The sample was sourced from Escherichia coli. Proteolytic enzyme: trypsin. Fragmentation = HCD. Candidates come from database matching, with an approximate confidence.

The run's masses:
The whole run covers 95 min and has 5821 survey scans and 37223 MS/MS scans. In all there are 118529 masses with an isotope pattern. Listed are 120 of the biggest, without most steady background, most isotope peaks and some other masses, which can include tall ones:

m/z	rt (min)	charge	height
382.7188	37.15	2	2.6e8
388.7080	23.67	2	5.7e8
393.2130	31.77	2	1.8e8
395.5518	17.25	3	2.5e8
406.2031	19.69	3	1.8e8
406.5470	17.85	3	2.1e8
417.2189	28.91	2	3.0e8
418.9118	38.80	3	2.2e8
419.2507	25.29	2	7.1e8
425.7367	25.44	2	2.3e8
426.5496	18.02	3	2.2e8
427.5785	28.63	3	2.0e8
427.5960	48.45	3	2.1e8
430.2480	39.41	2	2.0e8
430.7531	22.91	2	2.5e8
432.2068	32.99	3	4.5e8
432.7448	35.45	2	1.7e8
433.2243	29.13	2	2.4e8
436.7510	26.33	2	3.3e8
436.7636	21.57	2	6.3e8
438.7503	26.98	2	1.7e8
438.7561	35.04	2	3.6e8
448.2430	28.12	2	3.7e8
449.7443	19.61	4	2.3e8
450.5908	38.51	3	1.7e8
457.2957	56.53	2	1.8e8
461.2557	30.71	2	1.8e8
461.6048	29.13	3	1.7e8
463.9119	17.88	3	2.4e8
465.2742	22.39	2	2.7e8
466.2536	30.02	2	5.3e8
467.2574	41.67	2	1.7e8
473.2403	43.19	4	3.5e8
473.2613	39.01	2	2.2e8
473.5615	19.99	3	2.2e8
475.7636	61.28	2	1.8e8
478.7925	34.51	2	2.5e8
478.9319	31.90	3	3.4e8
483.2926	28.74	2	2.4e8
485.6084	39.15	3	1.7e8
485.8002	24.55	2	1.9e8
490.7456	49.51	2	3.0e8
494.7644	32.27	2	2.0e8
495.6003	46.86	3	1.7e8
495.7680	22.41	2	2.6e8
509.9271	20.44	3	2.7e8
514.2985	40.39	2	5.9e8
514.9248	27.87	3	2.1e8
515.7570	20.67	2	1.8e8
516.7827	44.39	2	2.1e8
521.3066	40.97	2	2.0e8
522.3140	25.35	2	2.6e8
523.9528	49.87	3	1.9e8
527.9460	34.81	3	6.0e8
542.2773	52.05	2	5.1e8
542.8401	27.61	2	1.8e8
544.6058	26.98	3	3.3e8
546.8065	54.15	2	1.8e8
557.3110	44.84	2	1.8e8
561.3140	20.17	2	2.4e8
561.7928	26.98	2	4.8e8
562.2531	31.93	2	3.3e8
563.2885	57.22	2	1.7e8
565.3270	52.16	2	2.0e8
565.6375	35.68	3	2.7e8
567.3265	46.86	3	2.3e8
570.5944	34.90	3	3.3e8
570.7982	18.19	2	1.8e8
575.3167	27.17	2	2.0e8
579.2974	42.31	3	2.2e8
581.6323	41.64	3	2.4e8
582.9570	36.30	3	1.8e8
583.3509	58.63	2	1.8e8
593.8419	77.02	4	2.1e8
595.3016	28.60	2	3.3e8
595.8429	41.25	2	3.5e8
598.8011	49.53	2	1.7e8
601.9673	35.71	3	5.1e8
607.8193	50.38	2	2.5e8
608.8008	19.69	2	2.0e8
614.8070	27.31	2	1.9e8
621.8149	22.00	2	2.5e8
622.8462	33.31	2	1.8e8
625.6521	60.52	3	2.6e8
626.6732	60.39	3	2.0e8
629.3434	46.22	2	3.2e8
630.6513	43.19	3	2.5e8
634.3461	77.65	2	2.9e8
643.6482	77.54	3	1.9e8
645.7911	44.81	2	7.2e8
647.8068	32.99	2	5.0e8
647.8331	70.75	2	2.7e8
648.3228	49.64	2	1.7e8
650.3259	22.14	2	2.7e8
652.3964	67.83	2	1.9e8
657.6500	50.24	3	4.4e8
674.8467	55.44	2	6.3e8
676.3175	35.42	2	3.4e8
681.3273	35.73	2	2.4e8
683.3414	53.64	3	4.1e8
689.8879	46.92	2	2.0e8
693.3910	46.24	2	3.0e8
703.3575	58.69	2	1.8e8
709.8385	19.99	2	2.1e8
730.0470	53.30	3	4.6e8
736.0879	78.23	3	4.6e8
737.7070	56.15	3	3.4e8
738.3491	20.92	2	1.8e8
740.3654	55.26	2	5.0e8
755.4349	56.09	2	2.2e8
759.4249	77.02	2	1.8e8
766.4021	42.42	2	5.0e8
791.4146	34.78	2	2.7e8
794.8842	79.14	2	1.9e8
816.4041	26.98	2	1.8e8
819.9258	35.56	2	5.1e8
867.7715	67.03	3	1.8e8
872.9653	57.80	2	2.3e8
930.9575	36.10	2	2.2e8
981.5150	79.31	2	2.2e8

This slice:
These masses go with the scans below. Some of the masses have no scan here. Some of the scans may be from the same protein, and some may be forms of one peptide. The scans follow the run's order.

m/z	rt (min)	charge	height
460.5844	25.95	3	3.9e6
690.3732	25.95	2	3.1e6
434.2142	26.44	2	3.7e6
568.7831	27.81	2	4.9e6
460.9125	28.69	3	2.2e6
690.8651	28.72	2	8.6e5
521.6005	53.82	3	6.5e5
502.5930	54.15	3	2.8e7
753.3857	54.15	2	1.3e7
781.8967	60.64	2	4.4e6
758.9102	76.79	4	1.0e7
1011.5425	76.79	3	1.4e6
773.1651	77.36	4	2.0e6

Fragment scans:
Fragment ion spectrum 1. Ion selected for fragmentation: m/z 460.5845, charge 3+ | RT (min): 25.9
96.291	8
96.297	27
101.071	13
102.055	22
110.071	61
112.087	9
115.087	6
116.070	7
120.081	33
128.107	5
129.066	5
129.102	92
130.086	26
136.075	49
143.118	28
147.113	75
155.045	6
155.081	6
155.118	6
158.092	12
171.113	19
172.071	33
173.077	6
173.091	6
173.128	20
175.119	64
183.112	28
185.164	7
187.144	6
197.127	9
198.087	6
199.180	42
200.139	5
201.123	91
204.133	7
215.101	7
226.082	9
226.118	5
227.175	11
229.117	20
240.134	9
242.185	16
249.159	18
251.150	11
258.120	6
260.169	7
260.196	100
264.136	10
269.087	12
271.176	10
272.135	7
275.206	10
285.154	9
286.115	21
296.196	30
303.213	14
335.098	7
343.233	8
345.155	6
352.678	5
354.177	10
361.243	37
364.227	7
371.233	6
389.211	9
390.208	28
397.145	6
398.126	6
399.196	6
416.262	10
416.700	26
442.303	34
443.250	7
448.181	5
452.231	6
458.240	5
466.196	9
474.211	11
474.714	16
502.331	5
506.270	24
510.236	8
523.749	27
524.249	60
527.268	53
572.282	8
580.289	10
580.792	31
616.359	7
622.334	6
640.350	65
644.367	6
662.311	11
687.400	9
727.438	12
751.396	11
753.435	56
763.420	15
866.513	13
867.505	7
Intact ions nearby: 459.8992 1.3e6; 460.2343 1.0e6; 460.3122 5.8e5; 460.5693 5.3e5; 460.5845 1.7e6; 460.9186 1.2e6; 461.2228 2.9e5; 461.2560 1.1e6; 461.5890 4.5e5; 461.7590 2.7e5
Peptide: VENGNIILHTNR
Probability correct: 99%
Next best: none in contention
Assignments: 175.119 y_1, 390.208 y_3, 527.268 y_4, 264.136 y_4++, 640.350 y_5, 753.435 y_6, 866.513 y_7, 229.117 b_2, 158.092 y_1-NH3, 272.135 y_2-NH3, 510.236 y_4-NH3, 622.334 y_5-H2O, 201.123 a_2, 285.154 int(GNI), 286.115 int(NGN), 399.196 int(NGNI), 102.055 Imm-E, 110.071 Imm-H, 112.087 Imm-R-NH3

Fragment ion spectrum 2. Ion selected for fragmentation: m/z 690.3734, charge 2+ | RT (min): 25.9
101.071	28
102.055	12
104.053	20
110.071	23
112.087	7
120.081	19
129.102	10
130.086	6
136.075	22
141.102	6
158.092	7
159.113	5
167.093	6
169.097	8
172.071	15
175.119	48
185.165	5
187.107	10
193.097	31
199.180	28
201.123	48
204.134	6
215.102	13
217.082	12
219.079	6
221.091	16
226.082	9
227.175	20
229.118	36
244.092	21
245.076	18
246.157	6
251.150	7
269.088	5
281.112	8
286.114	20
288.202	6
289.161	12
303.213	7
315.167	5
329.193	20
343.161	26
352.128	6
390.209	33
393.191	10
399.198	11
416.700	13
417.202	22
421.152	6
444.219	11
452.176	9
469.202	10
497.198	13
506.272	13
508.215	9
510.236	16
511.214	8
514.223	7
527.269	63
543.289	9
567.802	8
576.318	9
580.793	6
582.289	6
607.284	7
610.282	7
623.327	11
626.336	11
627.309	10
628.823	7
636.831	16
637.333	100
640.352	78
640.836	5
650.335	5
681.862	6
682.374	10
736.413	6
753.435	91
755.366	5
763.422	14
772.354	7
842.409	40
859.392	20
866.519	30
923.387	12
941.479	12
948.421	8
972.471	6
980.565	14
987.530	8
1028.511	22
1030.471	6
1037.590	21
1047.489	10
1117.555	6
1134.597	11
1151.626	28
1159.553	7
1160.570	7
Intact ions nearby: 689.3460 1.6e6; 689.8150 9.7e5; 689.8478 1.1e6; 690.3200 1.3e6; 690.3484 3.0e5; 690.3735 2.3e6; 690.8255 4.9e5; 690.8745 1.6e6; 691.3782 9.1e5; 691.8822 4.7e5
The same neutral mass as scan 1, at another charge and at about the same time. Recurring here: scan 1's b_2, y_1, y_3, y_4, y_5, y_6 and y_7.
Peptide: VENGNIILHTNR
Probability correct: 99%
Next best: none in contention
Assignments: 175.119 y_1, 289.161 y_2, 390.209 y_3, 527.269 y_4, 640.352 y_5, 753.435 y_6, 866.519 y_7, 980.565 y_8, 1037.590 y_9, 1151.626 y_10, 576.318 y_10++, 640.836 y_11++, 229.118 b_2, 343.161 b_3, 514.223 b_5, 627.309 b_6, 158.092 y_1-NH3, 510.236 y_4-NH3, 623.327 y_5-NH3, 736.413 y_6-NH3, 1134.597 y_10-NH3, 567.802 y_10-NH3++, 497.198 b_5-NH3, 610.282 b_6-NH3, 201.123 a_2, 315.167 a_3, 681.862 precursor-NH3++, 172.071 int(NG), 199.180 int(II-CO), 226.082 int(EN-H2O), 227.175 int(II), 244.092 int(EN), 251.150 int(LH), 286.114 int(NGN), 399.198 int(NGNI), 102.055 Imm-E, 110.071 Imm-H, 112.087 Imm-R-NH3

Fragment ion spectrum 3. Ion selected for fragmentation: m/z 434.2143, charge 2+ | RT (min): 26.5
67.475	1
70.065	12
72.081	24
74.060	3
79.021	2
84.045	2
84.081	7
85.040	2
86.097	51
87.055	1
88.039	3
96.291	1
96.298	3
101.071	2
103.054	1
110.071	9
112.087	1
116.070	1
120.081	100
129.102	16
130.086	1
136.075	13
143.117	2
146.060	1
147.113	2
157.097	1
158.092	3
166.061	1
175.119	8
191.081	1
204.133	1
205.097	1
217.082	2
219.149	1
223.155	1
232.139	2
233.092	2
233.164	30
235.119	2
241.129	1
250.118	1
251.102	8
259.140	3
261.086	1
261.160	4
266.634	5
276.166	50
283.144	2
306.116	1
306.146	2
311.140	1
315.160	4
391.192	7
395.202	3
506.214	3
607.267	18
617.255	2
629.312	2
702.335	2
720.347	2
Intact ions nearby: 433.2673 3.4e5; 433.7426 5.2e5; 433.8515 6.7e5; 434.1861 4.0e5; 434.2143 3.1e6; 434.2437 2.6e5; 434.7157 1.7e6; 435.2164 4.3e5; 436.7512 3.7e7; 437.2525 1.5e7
Peptide: FLTDDTR
Probability correct: 99%
Next best: none in contention
Assignments: 175.119 y_1, 276.166 y_2, 391.192 y_3, 506.214 y_4, 607.267 y_5, 720.347 y_6, 261.160 b_2, 158.092 y_1-NH3, 259.140 y_2-NH3, 702.335 y_6-H2O, 233.164 a_2, 217.082 int(TD), 74.060 Imm-T, 86.097 Imm-L/I, 88.039 Imm-D, 112.087 Imm-R-NH3, 120.081 Imm-F

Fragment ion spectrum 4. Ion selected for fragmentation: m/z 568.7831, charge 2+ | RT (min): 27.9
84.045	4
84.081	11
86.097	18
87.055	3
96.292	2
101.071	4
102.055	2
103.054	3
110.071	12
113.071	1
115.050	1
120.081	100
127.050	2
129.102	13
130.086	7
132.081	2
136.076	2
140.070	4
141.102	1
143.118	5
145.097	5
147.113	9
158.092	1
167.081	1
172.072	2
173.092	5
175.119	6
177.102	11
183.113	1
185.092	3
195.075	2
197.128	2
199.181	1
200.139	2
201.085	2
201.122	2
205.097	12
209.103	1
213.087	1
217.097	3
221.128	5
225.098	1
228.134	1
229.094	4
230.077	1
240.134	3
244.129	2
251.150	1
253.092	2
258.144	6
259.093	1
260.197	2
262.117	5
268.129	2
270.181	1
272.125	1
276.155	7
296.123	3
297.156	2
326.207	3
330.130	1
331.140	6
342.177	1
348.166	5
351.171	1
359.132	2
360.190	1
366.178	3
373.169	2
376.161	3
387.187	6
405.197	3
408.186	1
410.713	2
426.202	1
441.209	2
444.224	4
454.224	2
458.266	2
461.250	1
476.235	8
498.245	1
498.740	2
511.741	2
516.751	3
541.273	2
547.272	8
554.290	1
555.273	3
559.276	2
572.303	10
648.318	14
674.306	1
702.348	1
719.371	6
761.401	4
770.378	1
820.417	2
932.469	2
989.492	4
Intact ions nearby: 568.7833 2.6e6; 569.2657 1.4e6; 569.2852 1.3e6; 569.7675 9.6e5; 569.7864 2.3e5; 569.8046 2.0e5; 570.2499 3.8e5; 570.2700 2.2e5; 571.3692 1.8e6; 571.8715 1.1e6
Peptide: FGGNLTAAEEK
Probability correct: 99%
Next best: none in contention
Assignments: 147.113 y_1, 276.155 y_2, 405.197 y_3, 476.235 y_4, 547.272 y_5, 648.318 y_6, 761.401 y_7, 932.469 y_9, 989.492 y_10, 205.097 b_2, 262.117 b_3, 376.161 b_4, 129.102 y_1-H2O, 130.086 y_1-NH3, 258.144 y_2-H2O, 387.187 y_3-H2O, 359.132 b_4-NH3, 177.102 a_2, 348.166 a_4, 115.050 int(GG), 145.097 int(TA-CO), 172.072 int(GN), 173.092 int(TA), 200.139 int(NL-CO), 201.085 int(AE), 228.134 int(NL), 229.094 int(GGN), 244.129 int(TAA), 259.093 int(EE), 272.125 int(AAE), 330.130 int(AEE), 342.177 int(GGNL), 373.169 int(TAAE), 84.045 Imm-E-H2O, 84.081 Imm-K-NH3, 86.097 Imm-L/I, 87.055 Imm-N, 102.055 Imm-E, 120.081 Imm-F

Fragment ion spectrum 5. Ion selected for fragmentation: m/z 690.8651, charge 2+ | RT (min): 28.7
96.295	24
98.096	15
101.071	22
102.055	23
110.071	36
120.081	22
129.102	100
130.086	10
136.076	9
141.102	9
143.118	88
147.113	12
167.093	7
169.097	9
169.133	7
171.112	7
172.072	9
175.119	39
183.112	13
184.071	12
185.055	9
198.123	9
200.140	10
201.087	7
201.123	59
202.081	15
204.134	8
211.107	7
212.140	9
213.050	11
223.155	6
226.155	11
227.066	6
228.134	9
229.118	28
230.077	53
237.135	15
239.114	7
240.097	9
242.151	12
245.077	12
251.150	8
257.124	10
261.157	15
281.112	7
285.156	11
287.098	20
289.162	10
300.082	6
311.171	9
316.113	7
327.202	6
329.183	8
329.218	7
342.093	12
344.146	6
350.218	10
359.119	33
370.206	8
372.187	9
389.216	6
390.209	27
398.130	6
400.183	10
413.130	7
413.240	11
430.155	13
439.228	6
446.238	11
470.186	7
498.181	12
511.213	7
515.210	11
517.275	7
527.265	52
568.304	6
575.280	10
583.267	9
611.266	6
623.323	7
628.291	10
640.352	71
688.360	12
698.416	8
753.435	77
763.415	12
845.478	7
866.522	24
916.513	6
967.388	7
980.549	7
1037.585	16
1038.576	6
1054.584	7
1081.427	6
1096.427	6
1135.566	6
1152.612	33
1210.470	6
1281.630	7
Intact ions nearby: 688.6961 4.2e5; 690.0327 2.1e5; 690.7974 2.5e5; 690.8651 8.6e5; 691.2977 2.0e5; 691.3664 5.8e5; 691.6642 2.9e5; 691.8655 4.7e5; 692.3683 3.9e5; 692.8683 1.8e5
Relative to scan 2, this peptide measures about 0.98 Da heavier. The peaks in common include scan 2's y_1, y_2, y_3, y_4, y_5, y_6, y_7 and y_9. Moved by the same mass: scan 2's b_3 to 344.146, b_5 to 515.210, b_6 to 628.291, y_10 to 1152.612.
Peptide: VEN[Deamidated]GNIILHTNR
Probability correct: 99%
Next best: none in contention
Assignments: 175.119 y_1, 289.162 y_2, 390.209 y_3, 527.265 y_4, 640.352 y_5, 753.435 y_6, 866.522 y_7, 1037.585 y_9, 1152.612 y_10, 229.118 b_2, 344.146 b_3, 515.210 b_5, 628.291 b_6, 623.323 y_5-NH3, 211.107 b_2-H2O, 498.181 b_5-NH3, 611.266 b_6-NH3, 201.123 a_2, 285.156 int(GNI), 287.098 int(N[Deamidated]GN), 400.183 int(N[Deamidated]GNI), 102.055 Imm-E, 110.071 Imm-H

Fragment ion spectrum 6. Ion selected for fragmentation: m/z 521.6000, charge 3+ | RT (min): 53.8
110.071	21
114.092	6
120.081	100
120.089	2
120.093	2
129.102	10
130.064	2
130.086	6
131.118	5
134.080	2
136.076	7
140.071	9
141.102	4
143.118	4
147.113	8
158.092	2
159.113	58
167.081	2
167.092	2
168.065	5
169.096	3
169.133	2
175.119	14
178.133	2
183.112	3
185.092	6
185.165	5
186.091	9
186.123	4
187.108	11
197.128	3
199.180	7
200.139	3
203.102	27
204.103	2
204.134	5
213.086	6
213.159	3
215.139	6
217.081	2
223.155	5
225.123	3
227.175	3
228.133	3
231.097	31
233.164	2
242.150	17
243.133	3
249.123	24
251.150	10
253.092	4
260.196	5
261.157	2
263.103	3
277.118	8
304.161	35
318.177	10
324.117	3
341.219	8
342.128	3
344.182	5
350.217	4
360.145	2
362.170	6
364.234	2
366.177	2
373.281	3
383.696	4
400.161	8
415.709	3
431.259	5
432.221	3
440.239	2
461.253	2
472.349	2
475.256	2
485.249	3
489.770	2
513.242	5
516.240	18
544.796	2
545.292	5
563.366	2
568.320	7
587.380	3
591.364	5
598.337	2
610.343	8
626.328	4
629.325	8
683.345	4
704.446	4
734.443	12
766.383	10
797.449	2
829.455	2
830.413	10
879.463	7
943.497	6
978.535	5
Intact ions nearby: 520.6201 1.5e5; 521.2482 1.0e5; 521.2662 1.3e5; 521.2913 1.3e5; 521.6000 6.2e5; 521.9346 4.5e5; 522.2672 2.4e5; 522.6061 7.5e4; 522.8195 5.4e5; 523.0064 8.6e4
Peptide: FETEIIFDHINK[Carbamidomethyl]
Probability correct: 40%
Next best: FETEIIFDH[Carbamidomethyl]INK (10%)
Assignments under the best match: 204.134 y_1, 318.177 y_2, 431.259 y_3, 568.320 y_4, 683.345 y_5, 830.413 y_6, 415.709 y_6++, 943.497 y_7, 277.118 b_2, 186.123 y_1-H2O, 187.108 y_1-NH3, 249.123 a_2, 344.182 int(TEI), 366.177 int(DHI), 400.161 int(FDH), 513.242 int(IFDH), 110.071 Imm-H, 120.081 Imm-F

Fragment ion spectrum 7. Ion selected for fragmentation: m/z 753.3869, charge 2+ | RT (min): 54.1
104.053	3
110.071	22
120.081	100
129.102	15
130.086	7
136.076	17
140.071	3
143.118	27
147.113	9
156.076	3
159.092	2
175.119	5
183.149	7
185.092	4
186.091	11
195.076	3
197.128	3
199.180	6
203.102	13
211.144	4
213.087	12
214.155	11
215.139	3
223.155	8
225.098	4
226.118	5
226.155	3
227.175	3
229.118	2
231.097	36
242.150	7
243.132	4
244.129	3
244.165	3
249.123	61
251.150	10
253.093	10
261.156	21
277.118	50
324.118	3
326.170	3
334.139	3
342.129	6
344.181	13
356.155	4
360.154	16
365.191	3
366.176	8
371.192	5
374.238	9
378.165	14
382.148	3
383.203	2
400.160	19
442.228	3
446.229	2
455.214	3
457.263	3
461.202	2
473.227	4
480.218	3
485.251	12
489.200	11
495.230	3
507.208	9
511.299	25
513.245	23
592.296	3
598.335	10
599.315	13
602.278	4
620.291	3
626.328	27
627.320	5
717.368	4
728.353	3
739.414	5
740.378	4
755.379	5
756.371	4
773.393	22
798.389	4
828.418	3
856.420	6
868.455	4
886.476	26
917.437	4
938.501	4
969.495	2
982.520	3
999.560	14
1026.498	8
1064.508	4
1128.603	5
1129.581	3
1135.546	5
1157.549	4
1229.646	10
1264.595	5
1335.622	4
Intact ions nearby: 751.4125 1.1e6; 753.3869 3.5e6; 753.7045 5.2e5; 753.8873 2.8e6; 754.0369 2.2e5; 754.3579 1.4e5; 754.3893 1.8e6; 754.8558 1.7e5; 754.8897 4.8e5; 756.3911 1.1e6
Peptide: FETEIIFDHINK
Probability correct: 99%
Next best: none in contention
Assignments: 147.113 y_1, 261.156 y_2, 374.238 y_3, 511.299 y_4, 626.328 y_5, 773.393 y_6, 886.476 y_7, 999.560 y_8, 1128.603 y_9, 1229.646 y_10, 277.118 b_2, 378.165 b_3, 507.208 b_4, 620.291 b_5, 129.102 y_1-H2O, 130.086 y_1-NH3, 244.129 y_2-NH3, 755.379 y_6-H2O, 756.371 y_6-NH3, 360.154 b_3-H2O, 489.200 b_4-H2O, 602.278 b_5-H2O, 249.123 a_2, 592.296 a_5, 199.180 int(II-CO), 203.102 int(ET-CO), 213.087 int(ET-H2O), 215.139 int(EI-CO), 223.155 int(HI-CO), 225.098 int(DH-CO), 227.175 int(II), 231.097 int(ET), 243.132 int(EI), 251.150 int(HI), 253.093 int(DH), 326.170 int(TEI-H2O), 344.181 int(TEI), 365.191 int(HIN), 366.176 int(DHI), 400.160 int(FDH), 457.263 int(TEII), 473.227 int(ETEI), 480.218 int(DHIN), 513.245 int(IFDH), 110.071 Imm-H, 120.081 Imm-F

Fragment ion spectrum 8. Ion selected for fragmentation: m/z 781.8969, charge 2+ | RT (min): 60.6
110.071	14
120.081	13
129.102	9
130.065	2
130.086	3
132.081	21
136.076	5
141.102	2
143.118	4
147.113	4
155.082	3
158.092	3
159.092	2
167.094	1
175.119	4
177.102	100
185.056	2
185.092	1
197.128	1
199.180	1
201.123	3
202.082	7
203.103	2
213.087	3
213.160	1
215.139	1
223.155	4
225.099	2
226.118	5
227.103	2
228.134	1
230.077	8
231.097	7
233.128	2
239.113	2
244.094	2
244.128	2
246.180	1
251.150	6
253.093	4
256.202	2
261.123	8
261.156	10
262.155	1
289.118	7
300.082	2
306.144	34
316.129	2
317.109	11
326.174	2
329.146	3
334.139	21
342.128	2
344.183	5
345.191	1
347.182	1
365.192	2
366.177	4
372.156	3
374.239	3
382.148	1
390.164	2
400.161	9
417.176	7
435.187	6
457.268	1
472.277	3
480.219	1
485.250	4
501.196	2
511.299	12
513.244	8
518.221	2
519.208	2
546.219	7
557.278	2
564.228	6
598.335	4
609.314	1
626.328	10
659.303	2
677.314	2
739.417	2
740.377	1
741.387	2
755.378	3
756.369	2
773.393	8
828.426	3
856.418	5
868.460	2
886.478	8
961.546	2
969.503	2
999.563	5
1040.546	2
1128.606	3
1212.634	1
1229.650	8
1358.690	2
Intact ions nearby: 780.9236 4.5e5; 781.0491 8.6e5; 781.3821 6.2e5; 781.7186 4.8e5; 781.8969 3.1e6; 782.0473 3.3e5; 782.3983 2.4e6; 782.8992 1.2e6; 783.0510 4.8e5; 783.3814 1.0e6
Relative to scan 7, the neutral mass is about 57.02 Da heavier. Recurring here: scan 7's y_3, y_4, y_5, y_6, y_7, y_8, y_9 and y_10. Moved by the same mass: scan 7's b_2 to 334.139, b_3 to 435.187, b_4 to 564.228, b_5 to 677.314.
Peptide: [Carbamidomethyl]-FETEIIFDHINK
Probability correct: 85%
Next best: none in contention
Assignments: 147.113 y_1, 261.156 y_2, 374.239 y_3, 511.299 y_4, 626.328 y_5, 773.393 y_6, 886.478 y_7, 999.563 y_8, 1128.606 y_9, 1229.650 y_10, 1358.690 y_11, 334.139 b_2, 435.187 b_3, 564.228 b_4, 677.314 b_5, 129.102 y_1-H2O, 130.086 y_1-NH3, 244.128 y_2-NH3, 755.378 y_6-H2O, 756.369 y_6-NH3, 868.460 y_7-H2O, 1212.634 y_10-NH3, 316.129 b_2-H2O, 417.176 b_3-H2O, 546.219 b_4-H2O, 659.303 b_5-H2O, 177.102 a_1, 306.144 a_2, 203.103 int(ET-CO), 213.087 int(ET-H2O), 223.155 int(HI-CO), 225.099 int(DH-CO), 228.134 int(IN), 231.097 int(ET), 251.150 int(HI), 253.093 int(DH), 344.183 int(TEI), 365.192 int(HIN), 366.177 int(DHI), 400.161 int(FDH), 457.268 int(TEII), 480.219 int(DHIN), 513.244 int(IFDH), 110.071 Imm-H, 120.081 Imm-F

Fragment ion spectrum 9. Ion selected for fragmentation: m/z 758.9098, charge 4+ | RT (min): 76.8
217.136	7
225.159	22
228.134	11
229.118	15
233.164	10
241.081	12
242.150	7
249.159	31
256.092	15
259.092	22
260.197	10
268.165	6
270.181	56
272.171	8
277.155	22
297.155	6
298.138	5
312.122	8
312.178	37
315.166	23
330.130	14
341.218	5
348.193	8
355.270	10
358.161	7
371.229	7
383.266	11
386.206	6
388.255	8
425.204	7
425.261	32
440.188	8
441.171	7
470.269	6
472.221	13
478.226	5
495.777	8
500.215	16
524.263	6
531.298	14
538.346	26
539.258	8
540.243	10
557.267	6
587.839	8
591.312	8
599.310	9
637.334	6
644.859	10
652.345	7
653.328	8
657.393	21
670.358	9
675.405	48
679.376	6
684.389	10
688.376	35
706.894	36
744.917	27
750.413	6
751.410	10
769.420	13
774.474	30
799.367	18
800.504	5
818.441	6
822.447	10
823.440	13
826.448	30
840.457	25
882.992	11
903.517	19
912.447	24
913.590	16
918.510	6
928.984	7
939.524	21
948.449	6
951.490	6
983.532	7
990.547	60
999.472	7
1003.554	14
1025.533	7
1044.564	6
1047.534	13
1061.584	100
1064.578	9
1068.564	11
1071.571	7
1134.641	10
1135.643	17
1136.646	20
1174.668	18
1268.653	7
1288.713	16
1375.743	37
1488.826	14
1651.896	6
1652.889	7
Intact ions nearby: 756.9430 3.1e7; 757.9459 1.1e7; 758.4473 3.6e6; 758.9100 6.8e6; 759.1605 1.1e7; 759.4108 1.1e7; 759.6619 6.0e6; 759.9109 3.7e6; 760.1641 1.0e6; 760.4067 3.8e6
Peptide: VAVIGGGNTAVEEALYLSNIASEVHLIHR
Probability correct: 99%
Next best: none in contention
Assignments: 312.178 y_2, 425.261 y_3, 538.346 y_4, 675.405 y_5, 774.474 y_6, 903.517 y_7, 990.547 y_8, 495.777 y_8++, 1061.584 y_9, 531.298 y_9++, 1174.668 y_10, 587.839 y_10++, 1288.713 y_11, 644.859 y_11++, 1375.743 y_12, 688.376 y_12++, 1488.826 y_13, 744.917 y_13++, 1651.896 y_14, 826.448 y_14++, 882.992 y_15++, 918.510 y_16++, 270.181 b_3, 383.266 b_4, 769.420 b_9, 840.457 b_10, 939.524 b_11, 1068.564 b_12, 1268.653 b_14, 1044.564 y_9-NH3, 679.376 y_12-H2O++, 751.410 b_9-H2O, 822.447 b_10-H2O, 355.270 a_4, 228.134 int(NI), 229.118 int(VE), 241.081 int(EE-H2O), 249.159 int(LY-CO), 259.092 int(EE), 277.155 int(LY), 297.155 int(LSN-H2O), 312.122 int(EEA-H2O), 315.166 int(LSN), 330.130 int(EEA), 341.218 int(AVIG), 348.193 int(ALY), 358.161 int(VEE), 386.206 int(NTAV), 478.226 int(YLSN), 1652.889 y_14 iso1

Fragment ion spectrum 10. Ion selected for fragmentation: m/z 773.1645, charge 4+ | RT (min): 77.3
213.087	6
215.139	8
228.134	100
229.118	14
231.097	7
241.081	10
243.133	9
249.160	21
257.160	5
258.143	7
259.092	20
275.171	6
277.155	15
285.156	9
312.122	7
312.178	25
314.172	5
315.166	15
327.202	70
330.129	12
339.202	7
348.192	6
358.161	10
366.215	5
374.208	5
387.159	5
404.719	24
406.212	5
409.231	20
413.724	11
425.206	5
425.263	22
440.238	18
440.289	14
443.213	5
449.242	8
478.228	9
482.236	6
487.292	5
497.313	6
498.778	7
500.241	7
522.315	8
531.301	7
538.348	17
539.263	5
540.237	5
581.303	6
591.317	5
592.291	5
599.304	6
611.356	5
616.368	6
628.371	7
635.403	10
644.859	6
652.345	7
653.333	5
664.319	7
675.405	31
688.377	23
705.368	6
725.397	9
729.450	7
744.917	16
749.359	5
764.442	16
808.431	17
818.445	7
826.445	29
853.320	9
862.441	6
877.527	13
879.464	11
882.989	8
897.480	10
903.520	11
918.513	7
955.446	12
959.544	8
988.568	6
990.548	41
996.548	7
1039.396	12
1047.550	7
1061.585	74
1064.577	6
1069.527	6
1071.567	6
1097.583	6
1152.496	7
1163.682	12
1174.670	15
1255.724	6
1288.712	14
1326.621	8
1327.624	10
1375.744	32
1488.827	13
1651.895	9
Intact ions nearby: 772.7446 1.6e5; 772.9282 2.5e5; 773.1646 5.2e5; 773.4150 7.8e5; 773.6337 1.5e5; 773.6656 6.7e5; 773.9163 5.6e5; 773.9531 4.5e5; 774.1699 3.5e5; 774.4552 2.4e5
Against scan 9, this peptide measures about 57.02 Da heavier. Shared peaks include scan 9's y_11++, y_12, y_12++, y_13, y_13++, y_14, y_15++ and y_16++. Moved by the same mass: scan 9's b_3 to 327.202, b_4 to 440.289, b_9 to 826.445, b_10 to 897.480, b_11 to 996.548.
Peptide: [Carbamidomethyl]-VAVIGGGNTAVEEALYLSNIASEVHLIHR
Probability correct: 75%
Next best: none in contention
Assignments: 312.178 y_2, 425.263 y_3, 538.348 y_4, 675.405 y_5, 903.520 y_7, 990.548 y_8, 1061.585 y_9, 531.301 y_9++, 1174.670 y_10, 1288.712 y_11, 644.859 y_11++, 1375.744 y_12, 688.377 y_12++, 1488.827 y_13, 744.917 y_13++, 1651.895 y_14, 882.989 y_15++, 918.513 y_16++, 1047.550 y_18++, 228.134 b_2, 327.202 b_3, 440.289 b_4, 497.313 b_5, 611.356 b_7, 725.397 b_8, 826.445 b_9, 897.480 b_10, 996.548 b_11, 808.431 b_9-H2O, 879.464 b_10-H2O, 229.118 int(VE), 231.097 int(EE-CO), 241.081 int(EE-H2O), 249.160 int(LY-CO), 259.092 int(EE), 277.155 int(LY), 285.156 int(IGGG), 314.172 int(EAL), 315.166 int(LSN), 330.129 int(EEA), 348.192 int(ALY), 358.161 int(VEE), 443.213 int(EEAL), 478.228 int(YLSN)

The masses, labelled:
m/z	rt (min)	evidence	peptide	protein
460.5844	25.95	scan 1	VENGNIILHTNR	trxB
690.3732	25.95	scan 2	VENGNIILHTNR	trxB
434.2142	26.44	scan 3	FLTDDTR	ydjY
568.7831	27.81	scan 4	FGGNLTAAEEK	ydjY
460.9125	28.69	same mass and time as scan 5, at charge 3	VEN[Deamidated]GNIILHTNR	trxB
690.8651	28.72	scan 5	VEN[Deamidated]GNIILHTNR	trxB
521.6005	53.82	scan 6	FETEIIFDHINK[Carbamidomethyl] (only a guess)	trxB, if the peptide is right
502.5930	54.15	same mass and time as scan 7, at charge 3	FETEIIFDHINK	trxB
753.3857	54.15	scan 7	FETEIIFDHINK	trxB
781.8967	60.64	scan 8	[Carbamidomethyl]-FETEIIFDHINK	trxB
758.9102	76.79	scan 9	VAVIGGGNTAVEEALYLSNIASEVHLIHR	trxB
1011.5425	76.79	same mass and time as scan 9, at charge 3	VAVIGGGNTAVEEALYLSNIASEVHLIHR	trxB
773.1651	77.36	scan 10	[Carbamidomethyl]-VAVIGGGNTAVEEALYLSNIASEVHLIHR (uncertain)	trxB, if the peptide is right

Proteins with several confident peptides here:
- Scans 1, 2, 5, 7, 8 and 9: 3 peptides of Thioredoxin reductase (trxB, P0A9P5). These scans cover residues 76-87, 149-177 and 195-206 of its 321 residues. Scans 6 and 10 may belong here too.
- Scans 3 and 4: 2 peptides of Uncharacterized protein YdjY (ydjY, P76220). These scans cover residues 67-73 and 159-169 of its 225 residues.